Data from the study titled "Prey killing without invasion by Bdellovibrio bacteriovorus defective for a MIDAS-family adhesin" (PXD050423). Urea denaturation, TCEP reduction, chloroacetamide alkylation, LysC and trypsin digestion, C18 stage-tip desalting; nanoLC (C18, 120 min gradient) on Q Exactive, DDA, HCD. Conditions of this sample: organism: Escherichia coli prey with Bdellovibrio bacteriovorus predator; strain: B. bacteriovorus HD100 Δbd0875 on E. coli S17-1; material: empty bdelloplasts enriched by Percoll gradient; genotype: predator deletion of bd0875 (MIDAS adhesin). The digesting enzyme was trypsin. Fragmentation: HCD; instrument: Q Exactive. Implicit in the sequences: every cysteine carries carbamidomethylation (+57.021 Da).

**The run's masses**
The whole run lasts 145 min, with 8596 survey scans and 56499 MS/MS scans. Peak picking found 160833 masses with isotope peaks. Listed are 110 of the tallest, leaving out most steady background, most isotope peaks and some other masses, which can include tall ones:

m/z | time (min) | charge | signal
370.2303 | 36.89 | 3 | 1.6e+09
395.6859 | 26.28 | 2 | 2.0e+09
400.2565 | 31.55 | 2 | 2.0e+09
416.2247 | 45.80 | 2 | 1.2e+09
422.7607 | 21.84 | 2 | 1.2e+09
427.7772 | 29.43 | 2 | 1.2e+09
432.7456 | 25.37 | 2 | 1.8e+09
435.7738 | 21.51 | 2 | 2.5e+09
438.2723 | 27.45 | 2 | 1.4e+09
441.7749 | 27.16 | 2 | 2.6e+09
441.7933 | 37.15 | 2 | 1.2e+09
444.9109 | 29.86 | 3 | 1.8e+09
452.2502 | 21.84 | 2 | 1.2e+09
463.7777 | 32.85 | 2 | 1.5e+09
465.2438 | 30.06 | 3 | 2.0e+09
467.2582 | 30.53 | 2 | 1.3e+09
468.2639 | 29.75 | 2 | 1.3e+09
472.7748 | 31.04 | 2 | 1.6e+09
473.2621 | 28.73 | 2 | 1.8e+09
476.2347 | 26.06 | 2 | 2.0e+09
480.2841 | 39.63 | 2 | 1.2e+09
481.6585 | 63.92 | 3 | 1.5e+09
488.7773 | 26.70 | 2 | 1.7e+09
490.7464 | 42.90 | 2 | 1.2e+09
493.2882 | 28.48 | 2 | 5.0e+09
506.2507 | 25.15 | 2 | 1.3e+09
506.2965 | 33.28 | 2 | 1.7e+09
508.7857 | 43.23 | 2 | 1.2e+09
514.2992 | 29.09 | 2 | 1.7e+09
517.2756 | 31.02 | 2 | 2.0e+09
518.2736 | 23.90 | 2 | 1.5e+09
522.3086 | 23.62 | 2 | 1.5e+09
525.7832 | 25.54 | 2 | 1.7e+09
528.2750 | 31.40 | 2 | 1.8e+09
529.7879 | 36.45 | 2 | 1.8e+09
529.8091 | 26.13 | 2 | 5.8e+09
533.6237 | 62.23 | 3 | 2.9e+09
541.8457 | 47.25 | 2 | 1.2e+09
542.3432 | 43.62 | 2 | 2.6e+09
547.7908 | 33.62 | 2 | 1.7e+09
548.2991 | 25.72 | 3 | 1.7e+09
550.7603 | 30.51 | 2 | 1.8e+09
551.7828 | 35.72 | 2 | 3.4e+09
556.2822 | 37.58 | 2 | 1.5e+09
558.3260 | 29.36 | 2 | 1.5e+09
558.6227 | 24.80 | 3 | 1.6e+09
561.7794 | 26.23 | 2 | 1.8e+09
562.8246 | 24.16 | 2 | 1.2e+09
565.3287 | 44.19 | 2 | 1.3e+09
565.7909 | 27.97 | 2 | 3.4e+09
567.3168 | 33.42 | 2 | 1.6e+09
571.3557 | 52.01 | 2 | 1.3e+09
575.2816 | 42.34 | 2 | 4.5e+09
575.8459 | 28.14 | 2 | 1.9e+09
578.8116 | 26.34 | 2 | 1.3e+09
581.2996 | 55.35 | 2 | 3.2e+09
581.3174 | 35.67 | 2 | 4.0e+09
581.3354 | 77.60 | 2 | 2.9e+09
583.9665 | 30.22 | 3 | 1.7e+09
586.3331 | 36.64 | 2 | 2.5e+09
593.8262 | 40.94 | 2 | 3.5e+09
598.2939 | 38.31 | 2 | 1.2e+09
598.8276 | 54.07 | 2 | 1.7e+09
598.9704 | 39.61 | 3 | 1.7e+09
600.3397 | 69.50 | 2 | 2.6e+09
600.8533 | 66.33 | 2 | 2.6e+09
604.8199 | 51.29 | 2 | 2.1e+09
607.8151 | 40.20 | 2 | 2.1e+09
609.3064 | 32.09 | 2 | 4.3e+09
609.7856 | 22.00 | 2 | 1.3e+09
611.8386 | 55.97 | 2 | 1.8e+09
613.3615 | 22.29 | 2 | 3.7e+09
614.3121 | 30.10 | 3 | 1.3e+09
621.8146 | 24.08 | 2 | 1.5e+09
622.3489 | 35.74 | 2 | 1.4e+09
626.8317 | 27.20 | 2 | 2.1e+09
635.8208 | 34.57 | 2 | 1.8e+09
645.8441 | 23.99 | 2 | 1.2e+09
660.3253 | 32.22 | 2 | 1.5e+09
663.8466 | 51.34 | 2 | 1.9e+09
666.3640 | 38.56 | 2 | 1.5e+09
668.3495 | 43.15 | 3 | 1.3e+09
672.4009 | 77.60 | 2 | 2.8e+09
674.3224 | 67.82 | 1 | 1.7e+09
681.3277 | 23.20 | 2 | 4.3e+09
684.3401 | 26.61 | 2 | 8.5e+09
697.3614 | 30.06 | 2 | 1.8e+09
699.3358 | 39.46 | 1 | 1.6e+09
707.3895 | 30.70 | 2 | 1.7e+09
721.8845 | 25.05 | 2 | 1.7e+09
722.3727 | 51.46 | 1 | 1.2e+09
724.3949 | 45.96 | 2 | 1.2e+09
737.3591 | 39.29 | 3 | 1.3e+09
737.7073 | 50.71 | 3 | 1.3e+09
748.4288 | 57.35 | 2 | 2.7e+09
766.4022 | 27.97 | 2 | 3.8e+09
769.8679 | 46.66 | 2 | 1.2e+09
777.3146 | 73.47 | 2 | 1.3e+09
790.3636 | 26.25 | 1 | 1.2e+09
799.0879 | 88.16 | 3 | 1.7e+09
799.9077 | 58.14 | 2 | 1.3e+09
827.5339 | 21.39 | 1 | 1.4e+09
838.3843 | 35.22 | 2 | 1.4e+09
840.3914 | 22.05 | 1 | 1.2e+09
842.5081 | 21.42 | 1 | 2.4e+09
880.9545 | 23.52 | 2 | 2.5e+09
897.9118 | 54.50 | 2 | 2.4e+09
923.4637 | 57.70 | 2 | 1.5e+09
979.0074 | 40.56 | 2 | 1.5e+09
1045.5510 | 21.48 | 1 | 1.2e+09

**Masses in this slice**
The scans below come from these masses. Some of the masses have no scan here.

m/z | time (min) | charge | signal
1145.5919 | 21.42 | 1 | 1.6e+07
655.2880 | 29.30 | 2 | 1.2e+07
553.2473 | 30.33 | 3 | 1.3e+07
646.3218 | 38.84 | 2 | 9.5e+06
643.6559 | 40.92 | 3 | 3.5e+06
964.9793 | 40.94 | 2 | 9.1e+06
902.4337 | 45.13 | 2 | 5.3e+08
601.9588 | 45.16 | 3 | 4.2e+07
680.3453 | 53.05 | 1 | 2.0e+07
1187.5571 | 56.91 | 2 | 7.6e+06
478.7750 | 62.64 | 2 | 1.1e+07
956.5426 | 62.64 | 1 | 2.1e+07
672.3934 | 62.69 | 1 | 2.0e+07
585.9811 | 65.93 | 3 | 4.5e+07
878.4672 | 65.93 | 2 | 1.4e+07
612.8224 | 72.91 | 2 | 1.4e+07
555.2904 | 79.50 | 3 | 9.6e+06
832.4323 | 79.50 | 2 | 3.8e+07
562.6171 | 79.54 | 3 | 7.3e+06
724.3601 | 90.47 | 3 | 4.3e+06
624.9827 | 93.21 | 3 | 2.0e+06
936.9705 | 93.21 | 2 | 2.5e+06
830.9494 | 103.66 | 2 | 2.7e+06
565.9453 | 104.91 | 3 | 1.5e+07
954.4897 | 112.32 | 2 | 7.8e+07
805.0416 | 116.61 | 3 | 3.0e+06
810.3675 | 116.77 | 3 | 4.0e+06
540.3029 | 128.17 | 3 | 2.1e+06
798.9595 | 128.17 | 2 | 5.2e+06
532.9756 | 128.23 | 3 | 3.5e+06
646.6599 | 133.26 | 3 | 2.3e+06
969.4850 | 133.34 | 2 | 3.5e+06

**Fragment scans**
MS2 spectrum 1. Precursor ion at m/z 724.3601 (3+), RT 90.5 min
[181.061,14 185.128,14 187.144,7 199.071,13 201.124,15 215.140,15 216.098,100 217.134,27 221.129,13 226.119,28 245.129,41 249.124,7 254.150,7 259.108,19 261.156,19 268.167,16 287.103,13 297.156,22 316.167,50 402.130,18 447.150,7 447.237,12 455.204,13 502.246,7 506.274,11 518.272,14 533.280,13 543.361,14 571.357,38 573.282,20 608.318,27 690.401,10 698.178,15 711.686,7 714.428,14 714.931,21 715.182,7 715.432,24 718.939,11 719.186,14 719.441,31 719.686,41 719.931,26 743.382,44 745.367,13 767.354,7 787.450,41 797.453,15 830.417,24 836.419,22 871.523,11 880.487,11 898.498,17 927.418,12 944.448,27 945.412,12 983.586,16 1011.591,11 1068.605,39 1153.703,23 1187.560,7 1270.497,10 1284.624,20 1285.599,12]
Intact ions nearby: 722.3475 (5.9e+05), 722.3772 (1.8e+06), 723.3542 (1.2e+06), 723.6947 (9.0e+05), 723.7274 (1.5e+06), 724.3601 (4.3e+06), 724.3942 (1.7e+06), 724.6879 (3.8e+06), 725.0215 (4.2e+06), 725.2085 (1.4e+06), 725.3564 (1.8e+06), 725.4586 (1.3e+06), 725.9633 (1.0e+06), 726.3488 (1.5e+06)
Proposed peptides: {"SQVPFAWAPGWNSPQAWNK": 0.90}
Annotated peaks: 261.16: y2; 447.24: y3; 518.27: y4; 743.38: y6; 830.42: y7; 1187.56: y10; 1284.62: y11; 216.10: b2; 199.07: b2-17; 297.16: b3-18; 226.12: internal-APG; 316.17: internal-PFA; 455.20: internal-PGWN; 502.25: internal-PFAW; 573.28: internal-PFAWA

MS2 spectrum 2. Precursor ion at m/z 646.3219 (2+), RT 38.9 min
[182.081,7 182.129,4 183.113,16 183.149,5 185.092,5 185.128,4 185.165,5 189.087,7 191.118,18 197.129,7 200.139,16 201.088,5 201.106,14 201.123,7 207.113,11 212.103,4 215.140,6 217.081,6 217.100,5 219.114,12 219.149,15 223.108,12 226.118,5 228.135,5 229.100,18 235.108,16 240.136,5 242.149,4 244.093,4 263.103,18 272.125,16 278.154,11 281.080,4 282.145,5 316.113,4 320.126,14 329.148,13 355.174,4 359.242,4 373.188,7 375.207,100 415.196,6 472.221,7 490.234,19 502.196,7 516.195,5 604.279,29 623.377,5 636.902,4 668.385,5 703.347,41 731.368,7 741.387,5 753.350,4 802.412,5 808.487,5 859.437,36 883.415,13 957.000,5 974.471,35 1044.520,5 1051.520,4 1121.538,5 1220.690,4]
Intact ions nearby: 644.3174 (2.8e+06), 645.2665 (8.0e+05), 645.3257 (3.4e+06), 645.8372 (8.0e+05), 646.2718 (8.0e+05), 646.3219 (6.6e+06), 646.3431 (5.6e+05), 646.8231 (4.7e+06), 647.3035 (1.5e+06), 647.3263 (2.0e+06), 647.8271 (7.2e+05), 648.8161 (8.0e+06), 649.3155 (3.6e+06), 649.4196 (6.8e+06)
Proposed peptides: {"VAFDGVVNDPMK": 0.99}
Annotated peaks: 278.15: y2; 375.21: y3; 604.28: y5; 703.35: y6; 859.44: y8; 974.47: y9; 1121.54: y10; 490.23: b5; 802.41: b8; 415.20: b4-18; 472.22: b5-18; 191.12: internal-AF-28; 201.11: internal-PM-28; 219.11: internal-AF; 229.10: internal-PM; 235.11: internal-FD-28; 263.10: internal-FD; 272.13: internal-DGV; 320.13: internal-FDG; 329.15: internal-VND

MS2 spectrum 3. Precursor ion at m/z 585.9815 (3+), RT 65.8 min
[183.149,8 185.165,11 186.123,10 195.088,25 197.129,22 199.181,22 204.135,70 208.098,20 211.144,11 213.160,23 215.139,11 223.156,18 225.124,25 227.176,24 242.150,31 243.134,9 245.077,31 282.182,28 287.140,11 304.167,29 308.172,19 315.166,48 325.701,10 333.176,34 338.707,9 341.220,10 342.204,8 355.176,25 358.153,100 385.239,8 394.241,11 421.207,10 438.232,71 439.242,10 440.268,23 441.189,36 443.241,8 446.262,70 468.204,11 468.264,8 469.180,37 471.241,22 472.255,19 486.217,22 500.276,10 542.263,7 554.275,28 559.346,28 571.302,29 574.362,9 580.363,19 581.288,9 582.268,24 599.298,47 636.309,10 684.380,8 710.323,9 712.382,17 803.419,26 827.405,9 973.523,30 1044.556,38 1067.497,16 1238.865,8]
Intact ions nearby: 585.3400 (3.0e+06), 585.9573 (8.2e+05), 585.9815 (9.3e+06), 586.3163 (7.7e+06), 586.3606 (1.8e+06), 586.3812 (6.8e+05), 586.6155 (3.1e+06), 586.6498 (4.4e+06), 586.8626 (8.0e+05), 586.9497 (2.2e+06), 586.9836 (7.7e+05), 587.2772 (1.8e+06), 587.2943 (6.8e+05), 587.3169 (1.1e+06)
Proposed peptides: {"LQYGHIAGIDEILEGK": 0.99}
Annotated peaks: 204.14: y2; 333.18: y3; 446.26: y4; 559.35: y5; 803.42: y7; 973.52: y9; 1044.56: y10; 242.15: b2; 599.30: b5; 712.38: b6; 186.12: y2-18; 315.17: y3-18; 225.12: b2-17; 581.29: b5-18; 582.27: b5-17; 468.26: b9-18(2+); 571.30: a5; 684.38: a6; 308.17: internal-GHI; 358.15: internal-YGH

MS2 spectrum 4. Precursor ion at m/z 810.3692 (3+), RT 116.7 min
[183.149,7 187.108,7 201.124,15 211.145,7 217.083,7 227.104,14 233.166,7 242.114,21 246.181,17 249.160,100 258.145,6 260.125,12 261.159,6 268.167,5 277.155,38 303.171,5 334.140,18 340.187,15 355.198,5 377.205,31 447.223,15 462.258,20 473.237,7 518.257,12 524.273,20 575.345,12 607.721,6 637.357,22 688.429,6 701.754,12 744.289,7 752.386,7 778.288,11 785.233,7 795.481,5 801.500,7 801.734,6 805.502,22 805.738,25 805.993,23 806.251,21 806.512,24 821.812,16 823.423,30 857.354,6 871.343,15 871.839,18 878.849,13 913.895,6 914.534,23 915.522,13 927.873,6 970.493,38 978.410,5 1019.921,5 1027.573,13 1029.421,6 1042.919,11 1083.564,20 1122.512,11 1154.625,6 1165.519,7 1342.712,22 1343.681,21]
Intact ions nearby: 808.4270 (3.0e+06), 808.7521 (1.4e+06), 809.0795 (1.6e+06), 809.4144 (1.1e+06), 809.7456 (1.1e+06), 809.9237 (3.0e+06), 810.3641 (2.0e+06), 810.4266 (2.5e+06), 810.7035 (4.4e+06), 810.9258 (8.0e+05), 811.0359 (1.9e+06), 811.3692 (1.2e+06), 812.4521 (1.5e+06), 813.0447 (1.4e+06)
Proposed peptides: unidentified
Seems to contain ions of: YLSTALFADLFTEK, 2+, precursor 809.92. Ions: 277.16: b2; 377.21: y3; 524.27: y4; 637.36: y5; 752.39: y6; 823.42: y7; 970.49: y8; 1343.68: b12

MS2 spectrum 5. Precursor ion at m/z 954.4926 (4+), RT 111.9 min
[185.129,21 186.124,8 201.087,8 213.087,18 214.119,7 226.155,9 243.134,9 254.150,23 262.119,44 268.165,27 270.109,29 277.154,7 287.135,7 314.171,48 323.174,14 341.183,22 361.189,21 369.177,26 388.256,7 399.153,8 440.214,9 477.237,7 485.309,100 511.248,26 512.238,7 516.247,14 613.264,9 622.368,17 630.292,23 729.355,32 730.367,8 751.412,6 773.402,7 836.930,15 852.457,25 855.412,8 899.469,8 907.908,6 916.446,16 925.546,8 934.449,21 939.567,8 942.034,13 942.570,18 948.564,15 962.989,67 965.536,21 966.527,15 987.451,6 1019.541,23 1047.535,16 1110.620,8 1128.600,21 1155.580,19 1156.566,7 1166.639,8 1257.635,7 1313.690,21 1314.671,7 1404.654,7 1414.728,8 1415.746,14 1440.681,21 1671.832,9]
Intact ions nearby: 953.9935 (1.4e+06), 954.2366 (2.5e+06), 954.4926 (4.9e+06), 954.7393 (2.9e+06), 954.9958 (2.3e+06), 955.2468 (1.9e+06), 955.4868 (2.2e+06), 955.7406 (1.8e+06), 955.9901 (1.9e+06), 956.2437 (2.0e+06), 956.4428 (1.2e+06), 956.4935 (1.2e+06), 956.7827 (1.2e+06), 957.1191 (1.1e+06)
Proposed peptides: {"LAEIYSEAGLPDGVFNVLPGVGAETGQYLTEHPGIAK via the M+2 peak": 0.85}
Annotated peaks: 388.26: y4; 485.31: y5; 622.37: y6; 751.41: y7; 852.46: y8; 965.54: y9; 1128.60: y10; 1313.69: y12; 1414.73: y13; 1671.83: y16; 962.99: y19(2+); 1019.54: y20(2+); 185.13: b2; 314.17: b3; 934.45: b9; 1047.54: b10; 916.45: b9-18; 186.12: internal-NV-28; 201.09: internal-AE; 213.09: internal-PD; 214.12: internal-NV; 243.13: internal-EI; 254.15: internal-PGV; 262.12: internal-FN; 268.17: internal-GLP; 270.11: internal-PDG; 277.15: internal-IY; 287.14: internal-TGQ; 361.19: internal-VFN; 369.18: internal-PDGV; 477.24: internal-AEIY; 511.25: internal-PGVGAE; 516.25: internal-PDGVF; 630.29: internal-PDGVFN

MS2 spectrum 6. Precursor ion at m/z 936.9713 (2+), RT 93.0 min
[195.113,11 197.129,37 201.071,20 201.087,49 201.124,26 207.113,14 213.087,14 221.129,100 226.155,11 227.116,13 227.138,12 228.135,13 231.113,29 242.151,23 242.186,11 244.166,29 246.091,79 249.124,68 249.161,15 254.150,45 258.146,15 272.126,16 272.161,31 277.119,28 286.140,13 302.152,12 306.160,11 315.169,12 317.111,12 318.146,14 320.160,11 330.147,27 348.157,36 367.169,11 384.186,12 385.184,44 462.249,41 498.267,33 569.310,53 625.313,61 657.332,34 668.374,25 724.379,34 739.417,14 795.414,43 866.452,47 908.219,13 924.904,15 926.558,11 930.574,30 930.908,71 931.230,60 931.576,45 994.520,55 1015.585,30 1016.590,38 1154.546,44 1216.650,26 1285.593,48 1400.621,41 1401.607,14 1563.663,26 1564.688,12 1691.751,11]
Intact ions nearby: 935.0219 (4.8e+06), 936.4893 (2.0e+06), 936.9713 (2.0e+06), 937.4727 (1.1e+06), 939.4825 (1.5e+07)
Proposed peptides: {"EFAEATGIDSLAVAIGTAH": 0.90}
Annotated peaks: 227.12: y2; 385.18: y4; 498.27: y5; 569.31: y6; 668.37: y7; 739.42: y8; 277.12: b2; 348.16: b3; 367.17: y4-18; 330.15: b3-18; 249.12: a2; 320.16: a3

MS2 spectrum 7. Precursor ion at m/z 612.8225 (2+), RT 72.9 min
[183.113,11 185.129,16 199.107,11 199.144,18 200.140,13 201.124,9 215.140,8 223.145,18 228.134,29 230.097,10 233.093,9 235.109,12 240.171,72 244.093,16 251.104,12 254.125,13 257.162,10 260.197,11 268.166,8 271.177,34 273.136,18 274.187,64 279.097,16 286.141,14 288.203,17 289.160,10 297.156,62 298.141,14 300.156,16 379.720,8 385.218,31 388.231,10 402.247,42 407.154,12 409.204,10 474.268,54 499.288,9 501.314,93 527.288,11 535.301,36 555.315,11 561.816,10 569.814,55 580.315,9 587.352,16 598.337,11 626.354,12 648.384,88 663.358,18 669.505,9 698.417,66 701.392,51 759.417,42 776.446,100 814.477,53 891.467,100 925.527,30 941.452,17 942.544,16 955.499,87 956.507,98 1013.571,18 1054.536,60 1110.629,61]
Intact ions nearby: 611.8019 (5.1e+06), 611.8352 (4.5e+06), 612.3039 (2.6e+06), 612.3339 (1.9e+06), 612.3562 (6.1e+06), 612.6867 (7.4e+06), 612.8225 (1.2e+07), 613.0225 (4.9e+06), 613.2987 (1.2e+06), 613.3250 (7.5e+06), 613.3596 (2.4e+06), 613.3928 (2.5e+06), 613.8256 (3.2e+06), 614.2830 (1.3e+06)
Proposed peptides: {"GIYDQFVNRL": 0.99}
Annotated peaks: 288.20: y2; 402.25: y3; 501.31: y4; 648.38: y5; 776.45: y6; 891.47: y7; 1054.54: y8; 271.18: y2-17; 385.22: y3-17; 759.42: y6-17; 407.15: internal-YDQ

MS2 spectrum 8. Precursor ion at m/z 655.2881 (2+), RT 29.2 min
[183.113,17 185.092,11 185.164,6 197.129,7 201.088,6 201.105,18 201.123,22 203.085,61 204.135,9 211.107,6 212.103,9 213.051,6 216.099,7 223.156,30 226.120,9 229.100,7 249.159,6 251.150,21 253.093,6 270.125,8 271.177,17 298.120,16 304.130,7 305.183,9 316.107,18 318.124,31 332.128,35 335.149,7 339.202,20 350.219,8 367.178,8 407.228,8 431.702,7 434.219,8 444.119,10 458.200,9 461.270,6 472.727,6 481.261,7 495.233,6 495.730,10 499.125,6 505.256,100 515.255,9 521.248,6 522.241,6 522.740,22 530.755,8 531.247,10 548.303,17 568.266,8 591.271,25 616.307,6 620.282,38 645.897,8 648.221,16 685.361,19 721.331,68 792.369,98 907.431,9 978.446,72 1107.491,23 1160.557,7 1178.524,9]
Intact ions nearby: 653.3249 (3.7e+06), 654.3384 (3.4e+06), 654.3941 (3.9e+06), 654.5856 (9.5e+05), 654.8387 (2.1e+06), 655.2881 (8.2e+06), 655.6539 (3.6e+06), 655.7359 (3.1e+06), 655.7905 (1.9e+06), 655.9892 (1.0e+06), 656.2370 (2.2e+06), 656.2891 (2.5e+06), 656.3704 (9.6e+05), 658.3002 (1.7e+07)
Proposed peptides: {"MAEWATDAVCR": 0.99}
Annotated peaks: 335.15: y2; 434.22: y3; 505.26: y4; 620.28: y5; 721.33: y6; 792.37: y7; 978.45: y8; 1107.49: y9; 1178.52: y10; 203.09: b2; 332.13: b3; 318.12: y2-17; 304.13: a3; 201.09: internal-AE

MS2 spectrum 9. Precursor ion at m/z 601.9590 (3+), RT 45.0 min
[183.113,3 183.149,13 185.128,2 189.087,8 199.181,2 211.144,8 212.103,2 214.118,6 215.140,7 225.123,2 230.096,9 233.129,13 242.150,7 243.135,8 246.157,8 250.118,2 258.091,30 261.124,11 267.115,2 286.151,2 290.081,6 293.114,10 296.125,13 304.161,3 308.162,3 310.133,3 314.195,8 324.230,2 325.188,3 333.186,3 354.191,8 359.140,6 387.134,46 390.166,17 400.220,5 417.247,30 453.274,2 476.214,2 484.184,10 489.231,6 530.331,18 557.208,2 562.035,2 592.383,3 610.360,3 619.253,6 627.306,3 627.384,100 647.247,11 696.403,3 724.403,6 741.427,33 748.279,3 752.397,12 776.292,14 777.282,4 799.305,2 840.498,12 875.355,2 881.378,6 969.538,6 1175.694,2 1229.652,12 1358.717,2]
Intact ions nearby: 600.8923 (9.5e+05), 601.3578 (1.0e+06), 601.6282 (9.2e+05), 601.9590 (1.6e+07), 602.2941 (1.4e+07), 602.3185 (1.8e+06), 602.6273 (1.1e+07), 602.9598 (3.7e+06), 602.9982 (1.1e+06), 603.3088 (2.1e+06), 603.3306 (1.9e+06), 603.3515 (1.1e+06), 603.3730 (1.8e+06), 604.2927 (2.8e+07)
Proposed peptides: {"STPCEPYEVNPILER": 0.99}
Annotated peaks: 304.16: y2; 417.25: y3; 530.33: y4; 627.38: y5; 314.20: y5(2+); 741.43: y6; 840.50: y7; 969.54: y8; 1229.65: y10; 189.09: b2; 286.15: y2-18; 400.22: y3-17; 610.36: y5-17; 724.40: y6-17; 557.21: b5-18; 183.15: internal-PI-28; 211.14: internal-PI; 212.10: internal-NP; 214.12: internal-VN; 215.14: internal-LE-28; 225.12: internal-LE-18; 230.10: internal-PC-28; 233.13: internal-PY-28; 243.14: internal-LE; 258.09: internal-PC; 261.12: internal-PY; 290.08: internal-CE; 293.11: internal-YE; 324.23: internal-PIL; 325.19: internal-NPI; 359.14: internal-TPC; 387.13: internal-PCE; 390.17: internal-EPY; 453.27: internal-PILE; 484.18: internal-PCEP; 647.25: internal-PCEPY; 776.29: internal-PCEPYE

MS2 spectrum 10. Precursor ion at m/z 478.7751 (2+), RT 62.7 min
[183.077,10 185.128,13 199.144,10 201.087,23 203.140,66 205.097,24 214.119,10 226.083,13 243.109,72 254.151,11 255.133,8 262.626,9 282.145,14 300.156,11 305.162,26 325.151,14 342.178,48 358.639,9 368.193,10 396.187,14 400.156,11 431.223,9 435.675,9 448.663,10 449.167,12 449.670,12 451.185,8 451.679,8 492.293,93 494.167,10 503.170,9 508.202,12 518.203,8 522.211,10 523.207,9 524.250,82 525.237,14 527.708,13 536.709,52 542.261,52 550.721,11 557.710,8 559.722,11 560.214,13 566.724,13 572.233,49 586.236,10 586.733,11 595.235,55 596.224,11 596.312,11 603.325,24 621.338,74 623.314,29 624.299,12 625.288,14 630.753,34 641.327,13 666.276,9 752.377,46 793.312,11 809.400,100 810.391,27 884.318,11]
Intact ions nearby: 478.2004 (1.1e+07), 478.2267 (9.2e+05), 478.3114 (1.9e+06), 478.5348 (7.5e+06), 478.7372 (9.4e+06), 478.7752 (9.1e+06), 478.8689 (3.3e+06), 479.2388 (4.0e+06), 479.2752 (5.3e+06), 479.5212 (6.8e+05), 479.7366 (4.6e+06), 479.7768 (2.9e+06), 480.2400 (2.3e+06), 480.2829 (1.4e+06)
Proposed peptides: {"EAVNQVIAL": 0.99}
Annotated peaks: 203.14: y2; 201.09: b2; 300.16: b3; 542.26: b5; 641.33: b6; 185.13: y2-18; 183.08: b2-18; 282.15: b3-18; 396.19: b4-18; 524.25: b5-18; 525.24: b5-17; 623.31: b6-18; 624.30: b6-17; 342.18: internal-VNQ

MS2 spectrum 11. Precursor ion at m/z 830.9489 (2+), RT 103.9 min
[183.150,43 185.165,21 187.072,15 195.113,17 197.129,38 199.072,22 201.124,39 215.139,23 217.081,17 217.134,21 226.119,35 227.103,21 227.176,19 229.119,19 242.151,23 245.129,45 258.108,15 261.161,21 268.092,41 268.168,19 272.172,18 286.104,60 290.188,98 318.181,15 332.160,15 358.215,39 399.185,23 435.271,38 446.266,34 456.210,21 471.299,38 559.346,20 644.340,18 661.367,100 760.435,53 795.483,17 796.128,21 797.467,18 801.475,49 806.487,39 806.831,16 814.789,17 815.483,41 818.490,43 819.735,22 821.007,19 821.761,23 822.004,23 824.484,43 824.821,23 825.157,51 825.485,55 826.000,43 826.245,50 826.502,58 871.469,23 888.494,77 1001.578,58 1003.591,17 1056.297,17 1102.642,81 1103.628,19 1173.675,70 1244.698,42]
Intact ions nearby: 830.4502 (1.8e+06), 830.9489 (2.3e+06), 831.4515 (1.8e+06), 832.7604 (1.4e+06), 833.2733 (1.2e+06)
Proposed peptides: {"DTSLAATIQVPELFR": 0.99}
Annotated peaks: 435.27: y3; 661.37: y5; 760.44: y6; 888.49: y7; 1001.58: y8; 1244.70: y11; 217.08: b2; 644.34: y5-17; 871.47: y7-17; 199.07: b2-18; 286.10: b3-18; 399.19: b4-18

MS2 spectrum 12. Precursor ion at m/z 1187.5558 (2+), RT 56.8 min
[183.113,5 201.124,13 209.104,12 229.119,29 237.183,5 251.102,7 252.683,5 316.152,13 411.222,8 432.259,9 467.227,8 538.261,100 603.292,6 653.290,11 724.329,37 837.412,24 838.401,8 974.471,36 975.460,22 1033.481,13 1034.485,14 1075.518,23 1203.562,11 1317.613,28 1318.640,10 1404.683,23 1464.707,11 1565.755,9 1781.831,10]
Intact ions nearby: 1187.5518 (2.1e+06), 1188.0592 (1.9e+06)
Proposed peptides: {"LDLSYSETFNQTHLADAYER via the M+1 peak": 0.90}
Annotated peaks: 467.23: y3; 538.26: y4; 653.29: y5; 724.33: y6; 837.41: y7; 974.47: y8; 1075.52: y9; 1203.56: y10; 1317.61: y11; 1464.71: y12; 1565.76: y13; 1781.83: y15; 229.12: b2; 411.22: b4-18; 201.12: a2; 251.10: internal-SY; 316.15: internal-DLS

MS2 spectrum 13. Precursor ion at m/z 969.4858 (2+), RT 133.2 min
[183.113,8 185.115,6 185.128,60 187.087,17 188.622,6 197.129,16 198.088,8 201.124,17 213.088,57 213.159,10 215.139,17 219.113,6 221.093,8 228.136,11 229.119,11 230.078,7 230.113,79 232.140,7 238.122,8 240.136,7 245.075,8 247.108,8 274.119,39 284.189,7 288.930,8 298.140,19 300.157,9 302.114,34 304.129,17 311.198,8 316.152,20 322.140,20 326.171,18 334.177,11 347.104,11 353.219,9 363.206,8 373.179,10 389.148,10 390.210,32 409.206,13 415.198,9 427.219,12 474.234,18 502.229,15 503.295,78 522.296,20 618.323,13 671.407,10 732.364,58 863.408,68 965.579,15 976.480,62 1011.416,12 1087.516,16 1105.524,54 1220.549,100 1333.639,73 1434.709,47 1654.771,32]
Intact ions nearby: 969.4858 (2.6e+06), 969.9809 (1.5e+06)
Proposed peptides: {"LAVGYTLDELMNDITGGR": 0.99}
Annotated peaks: 232.14: y2; 390.21: y4; 503.30: y5; 618.32: y6; 732.36: y7; 863.41: y8; 976.48: y9; 1105.52: y10; 1220.55: y11; 1333.64: y12; 1434.71: y13; 1654.77: y15; 185.13: b2; 373.18: y4-17; 1087.52: y10-18; 197.13: internal-TL-18; 201.12: internal-LD-28; 215.14: internal-TL; 221.09: internal-GY; 228.14: internal-AVG; 229.12: internal-LD; 230.08: internal-ND; 245.08: internal-DE; 304.13: internal-GYT-18; 322.14: internal-GYT

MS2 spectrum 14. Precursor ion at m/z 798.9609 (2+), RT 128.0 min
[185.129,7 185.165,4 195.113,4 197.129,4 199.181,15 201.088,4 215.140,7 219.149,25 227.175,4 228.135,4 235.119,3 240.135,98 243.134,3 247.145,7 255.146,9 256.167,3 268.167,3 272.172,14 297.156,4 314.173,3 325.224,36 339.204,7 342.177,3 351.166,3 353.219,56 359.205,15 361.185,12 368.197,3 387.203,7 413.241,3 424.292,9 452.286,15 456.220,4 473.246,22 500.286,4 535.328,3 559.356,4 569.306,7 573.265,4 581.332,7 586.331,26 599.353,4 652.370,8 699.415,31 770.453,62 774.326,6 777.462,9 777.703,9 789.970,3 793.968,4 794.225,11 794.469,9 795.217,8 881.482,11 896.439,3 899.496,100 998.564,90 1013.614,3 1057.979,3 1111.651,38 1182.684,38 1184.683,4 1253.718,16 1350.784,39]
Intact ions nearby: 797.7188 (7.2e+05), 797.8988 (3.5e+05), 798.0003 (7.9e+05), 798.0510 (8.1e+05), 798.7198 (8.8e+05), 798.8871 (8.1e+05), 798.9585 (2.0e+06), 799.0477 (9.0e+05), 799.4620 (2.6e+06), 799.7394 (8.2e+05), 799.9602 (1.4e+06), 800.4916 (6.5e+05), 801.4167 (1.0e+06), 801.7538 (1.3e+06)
Proposed peptides: {"FVPAALVEAILNSPR": 0.99}
Annotated peaks: 272.17: y2; 359.21: y3; 473.25: y4; 586.33: y5; 699.42: y6; 770.45: y7; 899.50: y8; 998.56: y9; 1111.65: y10; 1182.68: y11; 1253.72: y12; 1350.78: y13; 247.15: b2; 599.35: b6; 255.15: y2-17; 342.18: y3-17; 456.22: y4-17; 569.31: y5-17; 881.48: y8-18; 219.15: a2; 185.13: internal-AL; 197.13: internal-VP; 199.18: internal-IL-28; 201.09: internal-EA; 227.18: internal-IL; 228.14: internal-LN; 240.14: internal-PAA; 256.17: internal-AAL; 268.17: internal-VPA; 314.17: internal-EAI; 339.20: internal-VPAA; 353.22: internal-PAAL; 413.24: internal-ALVE; 452.29: internal-PAALV; 581.33: internal-PAALVE

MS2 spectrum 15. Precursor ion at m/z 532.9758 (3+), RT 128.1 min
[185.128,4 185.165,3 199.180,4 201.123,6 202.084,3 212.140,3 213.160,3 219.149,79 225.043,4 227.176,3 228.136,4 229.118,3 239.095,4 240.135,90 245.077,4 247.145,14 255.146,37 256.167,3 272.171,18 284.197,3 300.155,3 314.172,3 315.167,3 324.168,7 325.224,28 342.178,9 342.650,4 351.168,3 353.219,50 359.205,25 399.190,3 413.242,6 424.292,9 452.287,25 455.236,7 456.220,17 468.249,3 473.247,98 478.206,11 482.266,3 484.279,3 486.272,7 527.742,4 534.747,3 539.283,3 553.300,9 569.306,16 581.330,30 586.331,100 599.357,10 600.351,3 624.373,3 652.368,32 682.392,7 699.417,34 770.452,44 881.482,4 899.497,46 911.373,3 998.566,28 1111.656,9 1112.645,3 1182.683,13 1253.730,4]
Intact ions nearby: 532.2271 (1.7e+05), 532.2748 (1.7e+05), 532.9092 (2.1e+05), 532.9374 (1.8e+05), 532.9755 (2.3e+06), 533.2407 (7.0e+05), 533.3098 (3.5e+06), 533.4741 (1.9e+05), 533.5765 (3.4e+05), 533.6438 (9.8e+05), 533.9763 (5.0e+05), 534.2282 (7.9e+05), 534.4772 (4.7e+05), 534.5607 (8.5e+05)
Same neutral mass as scan 14, in a different charge state and at about the same time. The peaks in common include that scan's y5, y6, y7, y8, y9, y10, y11 and y12.
Proposed peptides: {"FVPAALVEAILNSPR": 0.99}
Annotated peaks: 272.17: y2; 359.21: y3; 473.25: y4; 586.33: y5; 699.42: y6; 770.45: y7; 899.50: y8; 998.57: y9; 1111.66: y10; 1182.68: y11; 1253.73: y12; 247.15: b2; 486.27: b5; 599.36: b6; 255.15: y2-17; 342.18: y3-17; 455.24: y4-18; 456.22: y4-17; 569.31: y5-17; 682.39: y6-17; 881.48: y8-18; 219.15: a2; 185.13: internal-AL; 185.17: internal-LV-28; 199.18: internal-IL-28; 201.12: internal-VE-28; 202.08: internal-NS; 213.16: internal-LV; 227.18: internal-IL; 228.14: internal-LN; 229.12: internal-VE; 240.14: internal-PAA; 256.17: internal-AAL; 284.20: internal-ALV; 300.16: internal-VEA; 314.17: internal-EAI; 315.17: internal-LNS; 353.22: internal-PAAL; 413.24: internal-ALVE; 452.29: internal-PAALV; 581.33: internal-PAALVE

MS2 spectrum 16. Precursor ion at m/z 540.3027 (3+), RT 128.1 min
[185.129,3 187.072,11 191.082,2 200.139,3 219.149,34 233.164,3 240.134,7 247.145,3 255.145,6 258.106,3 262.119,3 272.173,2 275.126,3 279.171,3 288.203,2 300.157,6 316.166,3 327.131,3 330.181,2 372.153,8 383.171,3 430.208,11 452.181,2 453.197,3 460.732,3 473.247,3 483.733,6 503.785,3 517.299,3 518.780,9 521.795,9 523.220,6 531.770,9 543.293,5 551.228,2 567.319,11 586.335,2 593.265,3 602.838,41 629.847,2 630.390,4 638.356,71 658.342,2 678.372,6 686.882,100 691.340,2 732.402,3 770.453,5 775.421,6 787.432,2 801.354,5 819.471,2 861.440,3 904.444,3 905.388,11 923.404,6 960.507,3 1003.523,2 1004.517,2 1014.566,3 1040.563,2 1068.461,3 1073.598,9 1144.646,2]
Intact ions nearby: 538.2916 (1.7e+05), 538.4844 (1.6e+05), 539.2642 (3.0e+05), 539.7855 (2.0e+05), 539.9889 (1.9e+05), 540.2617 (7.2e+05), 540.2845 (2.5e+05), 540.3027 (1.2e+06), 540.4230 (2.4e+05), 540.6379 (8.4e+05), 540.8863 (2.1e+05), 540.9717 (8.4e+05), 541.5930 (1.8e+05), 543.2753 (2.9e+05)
Compared with scan 14, this peptide measures about 21.98 Da heavier. Recurring here: that scan's b2, y2, y4, y5 and y7.
Proposed peptides: {"FVPAALVEAILNSPR and a sodium ion in place of a proton (+21.982 Da), position not fixed by the fragments": 0.90}
Annotated peaks: 272.17: y2; 473.25: y4; 586.34: y5; 770.45: y7; 567.32: y10(2+); 602.84: y11(2+); 638.36: y12(2+); 686.88: y13(2+); 247.15: b2; 255.15: y2-17; 904.44: y8-17; 1003.52: y9-17; 629.85: y12-17(2+); 678.37: y13-17(2+); 219.15: a2; 185.13: internal-AL; 240.13: internal-PAA

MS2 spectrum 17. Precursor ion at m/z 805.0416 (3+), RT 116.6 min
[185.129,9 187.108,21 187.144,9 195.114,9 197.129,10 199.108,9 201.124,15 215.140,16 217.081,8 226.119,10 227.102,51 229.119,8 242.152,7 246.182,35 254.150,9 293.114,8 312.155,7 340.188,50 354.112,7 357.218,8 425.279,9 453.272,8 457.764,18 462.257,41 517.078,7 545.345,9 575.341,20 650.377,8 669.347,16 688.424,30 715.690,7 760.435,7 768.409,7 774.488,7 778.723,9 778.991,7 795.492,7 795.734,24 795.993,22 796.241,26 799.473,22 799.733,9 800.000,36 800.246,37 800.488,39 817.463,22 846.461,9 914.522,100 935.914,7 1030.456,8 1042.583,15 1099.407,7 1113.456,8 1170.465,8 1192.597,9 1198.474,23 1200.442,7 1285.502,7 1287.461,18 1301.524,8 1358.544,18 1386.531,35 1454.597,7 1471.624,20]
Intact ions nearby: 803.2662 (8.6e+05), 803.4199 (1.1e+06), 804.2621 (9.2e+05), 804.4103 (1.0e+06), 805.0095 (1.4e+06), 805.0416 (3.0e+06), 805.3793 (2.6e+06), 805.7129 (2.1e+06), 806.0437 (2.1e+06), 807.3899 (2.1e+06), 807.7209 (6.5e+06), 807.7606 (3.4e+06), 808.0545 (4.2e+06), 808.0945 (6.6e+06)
Proposed peptides: no peptide assigned

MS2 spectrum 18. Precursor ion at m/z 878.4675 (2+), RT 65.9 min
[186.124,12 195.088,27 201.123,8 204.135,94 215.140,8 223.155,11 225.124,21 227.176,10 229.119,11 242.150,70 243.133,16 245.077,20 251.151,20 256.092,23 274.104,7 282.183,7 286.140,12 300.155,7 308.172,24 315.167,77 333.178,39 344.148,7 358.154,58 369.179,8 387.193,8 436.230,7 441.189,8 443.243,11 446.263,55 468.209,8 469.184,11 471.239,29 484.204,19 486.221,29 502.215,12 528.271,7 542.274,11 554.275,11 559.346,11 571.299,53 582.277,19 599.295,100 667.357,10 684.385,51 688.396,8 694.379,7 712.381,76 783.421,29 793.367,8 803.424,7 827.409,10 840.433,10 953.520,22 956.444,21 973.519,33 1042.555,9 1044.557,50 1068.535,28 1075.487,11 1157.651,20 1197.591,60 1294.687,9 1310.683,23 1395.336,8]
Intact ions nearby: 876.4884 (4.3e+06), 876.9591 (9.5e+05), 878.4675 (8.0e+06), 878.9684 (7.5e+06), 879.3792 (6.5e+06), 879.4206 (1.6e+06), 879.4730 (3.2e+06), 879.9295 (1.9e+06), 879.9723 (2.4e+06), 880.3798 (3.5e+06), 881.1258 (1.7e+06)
The same neutral mass as scan 3, in a different charge state and at about the same time. Recurring here: that scan's b6, y2, y3, y4, y5, y7, y9 and y10.
Proposed peptides: {"LQYGHIAGIDEILEGK": 0.99}
Annotated peaks: 204.14: y2; 333.18: y3; 446.26: y4; 559.35: y5; 688.40: y6; 803.42: y7; 973.52: y9; 1044.56: y10; 1157.65: y11; 1294.69: y12; 242.15: b2; 599.30: b5; 712.38: b6; 783.42: b7; 840.43: b8; 953.52: b9; 1068.54: b10; 1197.59: b11; 1310.68: b12; 186.12: y2-18; 315.17: y3-18; 667.36: y13-18(2+); 225.12: b2-17; 582.28: b5-17; 694.38: b6-18; 571.30: a5; 684.39: a6; 195.09: internal-GH; 201.12: internal-ID-28; 215.14: internal-EI-28; 223.16: internal-HI-28; 227.18: internal-IL; 229.12: internal-ID; 243.13: internal-EI; 245.08: internal-DE; 251.15: internal-HI; 286.14: internal-GID; 300.16: internal-LEG; 308.17: internal-GHI; 358.15: internal-YGH; 471.24: internal-YGHI

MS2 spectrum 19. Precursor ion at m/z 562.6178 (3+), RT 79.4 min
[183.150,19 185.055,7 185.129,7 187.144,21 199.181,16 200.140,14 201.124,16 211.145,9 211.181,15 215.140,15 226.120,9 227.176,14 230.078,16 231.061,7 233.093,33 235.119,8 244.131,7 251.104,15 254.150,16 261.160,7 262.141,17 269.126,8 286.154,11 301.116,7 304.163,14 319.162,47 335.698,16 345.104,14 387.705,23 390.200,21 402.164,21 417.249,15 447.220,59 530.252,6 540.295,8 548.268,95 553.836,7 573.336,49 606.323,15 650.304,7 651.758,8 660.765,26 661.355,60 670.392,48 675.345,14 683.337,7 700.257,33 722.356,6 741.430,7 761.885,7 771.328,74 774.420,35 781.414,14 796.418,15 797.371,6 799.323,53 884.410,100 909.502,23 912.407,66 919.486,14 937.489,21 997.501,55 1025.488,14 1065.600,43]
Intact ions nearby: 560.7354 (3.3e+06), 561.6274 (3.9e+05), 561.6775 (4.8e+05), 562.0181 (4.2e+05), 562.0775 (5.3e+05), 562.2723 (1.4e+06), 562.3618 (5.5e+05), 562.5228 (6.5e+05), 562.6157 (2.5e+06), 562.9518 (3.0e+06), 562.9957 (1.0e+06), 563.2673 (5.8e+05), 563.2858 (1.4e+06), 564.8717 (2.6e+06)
Proposed peptides: {"YDDNIGVIILTGAGDK + a sodium ion in place of a proton (+21.982 Da) (site open)": 0.90}
Annotated peaks: 262.14: y2; 319.16: y3; 390.20: y4; 447.22: y5; 548.27: y6; 661.36: y7; 761.89: y15(2+); 700.26: b6; 799.32: b7; 912.41: b8; 1025.49: b9; 244.13: y2-18; 530.25: y6-18; 251.10: a2; 771.33: a7; 884.41: a8; 997.50: a9; 301.12: internal-GAGD

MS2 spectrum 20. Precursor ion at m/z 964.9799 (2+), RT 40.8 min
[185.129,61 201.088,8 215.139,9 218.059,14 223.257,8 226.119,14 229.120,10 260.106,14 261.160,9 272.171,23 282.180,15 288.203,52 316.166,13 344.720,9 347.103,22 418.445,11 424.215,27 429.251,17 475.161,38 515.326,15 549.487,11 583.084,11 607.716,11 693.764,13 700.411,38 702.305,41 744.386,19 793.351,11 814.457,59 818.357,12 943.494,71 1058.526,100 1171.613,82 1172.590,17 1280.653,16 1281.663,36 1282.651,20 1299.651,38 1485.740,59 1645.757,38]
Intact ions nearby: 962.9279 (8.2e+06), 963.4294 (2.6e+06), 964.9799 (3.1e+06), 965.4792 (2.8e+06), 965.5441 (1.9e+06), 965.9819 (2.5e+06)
Proposed peptides: {"IAVCGEQLDENGQNLIR": 0.99}
Annotated peaks: 288.20: y2; 515.33: y4; 700.41: y6; 814.46: y7; 943.49: y8; 1058.53: y9; 1171.61: y10; 1299.65: y11; 1485.74: y13; 1645.76: y14; 185.13: b2; 1281.66: y11-18; 1282.65: y11-17; 218.06: internal-CG; 229.12: internal-LD; 260.11: internal-VC; 347.10: internal-CGE; 475.16: internal-CGEQ

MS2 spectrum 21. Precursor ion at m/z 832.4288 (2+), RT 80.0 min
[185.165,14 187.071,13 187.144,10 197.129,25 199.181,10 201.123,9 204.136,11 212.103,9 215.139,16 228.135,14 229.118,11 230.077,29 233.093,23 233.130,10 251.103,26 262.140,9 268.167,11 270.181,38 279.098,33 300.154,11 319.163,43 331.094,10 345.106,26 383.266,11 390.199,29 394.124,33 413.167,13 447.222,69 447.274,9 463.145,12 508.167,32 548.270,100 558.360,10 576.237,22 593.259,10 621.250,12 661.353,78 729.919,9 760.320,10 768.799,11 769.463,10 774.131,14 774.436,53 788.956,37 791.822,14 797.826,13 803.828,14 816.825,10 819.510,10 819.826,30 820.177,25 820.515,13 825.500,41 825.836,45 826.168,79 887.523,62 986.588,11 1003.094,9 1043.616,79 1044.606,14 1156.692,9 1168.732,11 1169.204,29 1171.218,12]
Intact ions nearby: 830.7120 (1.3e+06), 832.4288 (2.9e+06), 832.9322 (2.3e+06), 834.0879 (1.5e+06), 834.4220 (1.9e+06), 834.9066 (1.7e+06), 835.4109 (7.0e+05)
Relative to scan 19, this peptide measures about 21.99 Da lighter. The peaks in common include scan 19's y2, y3, y4, y5, y6 and y7.
Proposed peptides: {"YDDNIGVIILTGAGDK": 0.99}
Annotated peaks: 262.14: y2; 319.16: y3; 390.20: y4; 447.22: y5; 548.27: y6; 661.35: y7; 774.44: y8; 887.52: y9; 986.59: y10; 1043.62: y11; 1156.69: y12; 279.10: b2; 394.12: b3; 508.17: b4; 621.25: b5; 760.32: b7-17; 251.10: a2; 593.26: a5; 187.14: internal-LT-28; 197.13: internal-LT-18; 215.14: internal-LT; 228.14: internal-NI; 230.08: internal-DN; 270.18: internal-IGV; 345.11: internal-DDN; 383.27: internal-IGVI

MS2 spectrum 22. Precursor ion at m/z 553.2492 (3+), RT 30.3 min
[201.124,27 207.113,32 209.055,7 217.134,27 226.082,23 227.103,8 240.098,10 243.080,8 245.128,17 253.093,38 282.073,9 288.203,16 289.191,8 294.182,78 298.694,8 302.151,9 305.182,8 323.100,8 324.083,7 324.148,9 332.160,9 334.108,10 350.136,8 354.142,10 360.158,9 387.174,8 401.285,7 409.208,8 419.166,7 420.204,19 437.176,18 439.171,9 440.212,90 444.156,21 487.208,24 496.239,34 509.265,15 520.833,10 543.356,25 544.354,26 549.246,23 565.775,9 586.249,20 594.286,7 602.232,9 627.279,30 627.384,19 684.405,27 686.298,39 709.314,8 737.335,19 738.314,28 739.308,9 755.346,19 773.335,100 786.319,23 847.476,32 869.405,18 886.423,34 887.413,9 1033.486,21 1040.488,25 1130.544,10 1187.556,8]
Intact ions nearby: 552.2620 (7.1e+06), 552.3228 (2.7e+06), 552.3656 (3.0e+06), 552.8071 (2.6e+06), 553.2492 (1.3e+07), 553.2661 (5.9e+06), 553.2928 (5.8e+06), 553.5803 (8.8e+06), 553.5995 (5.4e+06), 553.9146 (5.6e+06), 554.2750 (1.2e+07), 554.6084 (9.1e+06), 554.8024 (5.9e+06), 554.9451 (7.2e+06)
Proposed peptides: {"YWHDTTVQMSDFK": 0.99}
Annotated peaks: 294.18: y2; 409.21: y3; 496.24: y4; 627.28: y5; 755.35: y6; 487.21: b3; 602.23: b4; 737.34: y6-18; 738.31: y6-17; 786.32: b6-18; 334.11: internal-MSD; 350.14: internal-SDF; 354.14: internal-HDT; 439.17: internal-WHD
Likely also present: NQDLGPFISHEMNR, 3+, precursor 553.27. Ions: 420.20: y3; 549.25: y4; 773.34: y6; 886.42: y7; 1033.49: y8; 1130.54: y9; 1187.56: y10

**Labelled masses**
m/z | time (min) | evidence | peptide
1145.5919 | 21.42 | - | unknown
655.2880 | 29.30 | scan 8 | MAEWATDAVCR
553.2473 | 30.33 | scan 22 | YWHDTTVQMSDFK
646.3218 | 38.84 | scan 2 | VAFDGVVNDPMK
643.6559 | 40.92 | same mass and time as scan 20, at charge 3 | IAVCGEQLDENGQNLIR
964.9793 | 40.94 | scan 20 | IAVCGEQLDENGQNLIR
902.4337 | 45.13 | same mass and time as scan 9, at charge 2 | STPCEPYEVNPILER
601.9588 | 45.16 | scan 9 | STPCEPYEVNPILER
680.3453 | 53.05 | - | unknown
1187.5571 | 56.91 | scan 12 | LDLSYSETFNQTHLADAYER via the M+1 peak
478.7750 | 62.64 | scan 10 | EAVNQVIAL
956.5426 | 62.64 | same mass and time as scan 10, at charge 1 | EAVNQVIAL
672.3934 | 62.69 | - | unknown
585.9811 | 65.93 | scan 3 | LQYGHIAGIDEILEGK
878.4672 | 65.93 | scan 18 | LQYGHIAGIDEILEGK
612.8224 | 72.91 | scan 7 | GIYDQFVNRL
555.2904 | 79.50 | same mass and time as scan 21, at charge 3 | YDDNIGVIILTGAGDK
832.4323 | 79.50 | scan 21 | YDDNIGVIILTGAGDK
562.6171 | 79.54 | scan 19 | YDDNIGVIILTGAGDK plus a sodium ion in place of a proton (+21.982 Da), site not determined
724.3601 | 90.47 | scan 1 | SQVPFAWAPGWNSPQAWNK
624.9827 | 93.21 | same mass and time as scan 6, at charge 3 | EFAEATGIDSLAVAIGTAH
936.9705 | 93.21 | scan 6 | EFAEATGIDSLAVAIGTAH
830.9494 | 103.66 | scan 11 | DTSLAATIQVPELFR
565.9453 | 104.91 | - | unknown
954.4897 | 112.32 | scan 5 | LAEIYSEAGLPDGVFNVLPGVGAETGQYLTEHPGIAK via the M+2 peak
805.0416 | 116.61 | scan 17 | unknown
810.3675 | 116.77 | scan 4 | unknown
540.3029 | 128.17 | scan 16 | FVPAALVEAILNSPR with a sodium ion in place of a proton (+21.982 Da); the site is not settled
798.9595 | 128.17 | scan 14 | FVPAALVEAILNSPR
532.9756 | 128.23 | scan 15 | FVPAALVEAILNSPR
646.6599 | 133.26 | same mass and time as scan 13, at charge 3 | LAVGYTLDELMNDITGGR
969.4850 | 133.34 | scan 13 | LAVGYTLDELMNDITGGR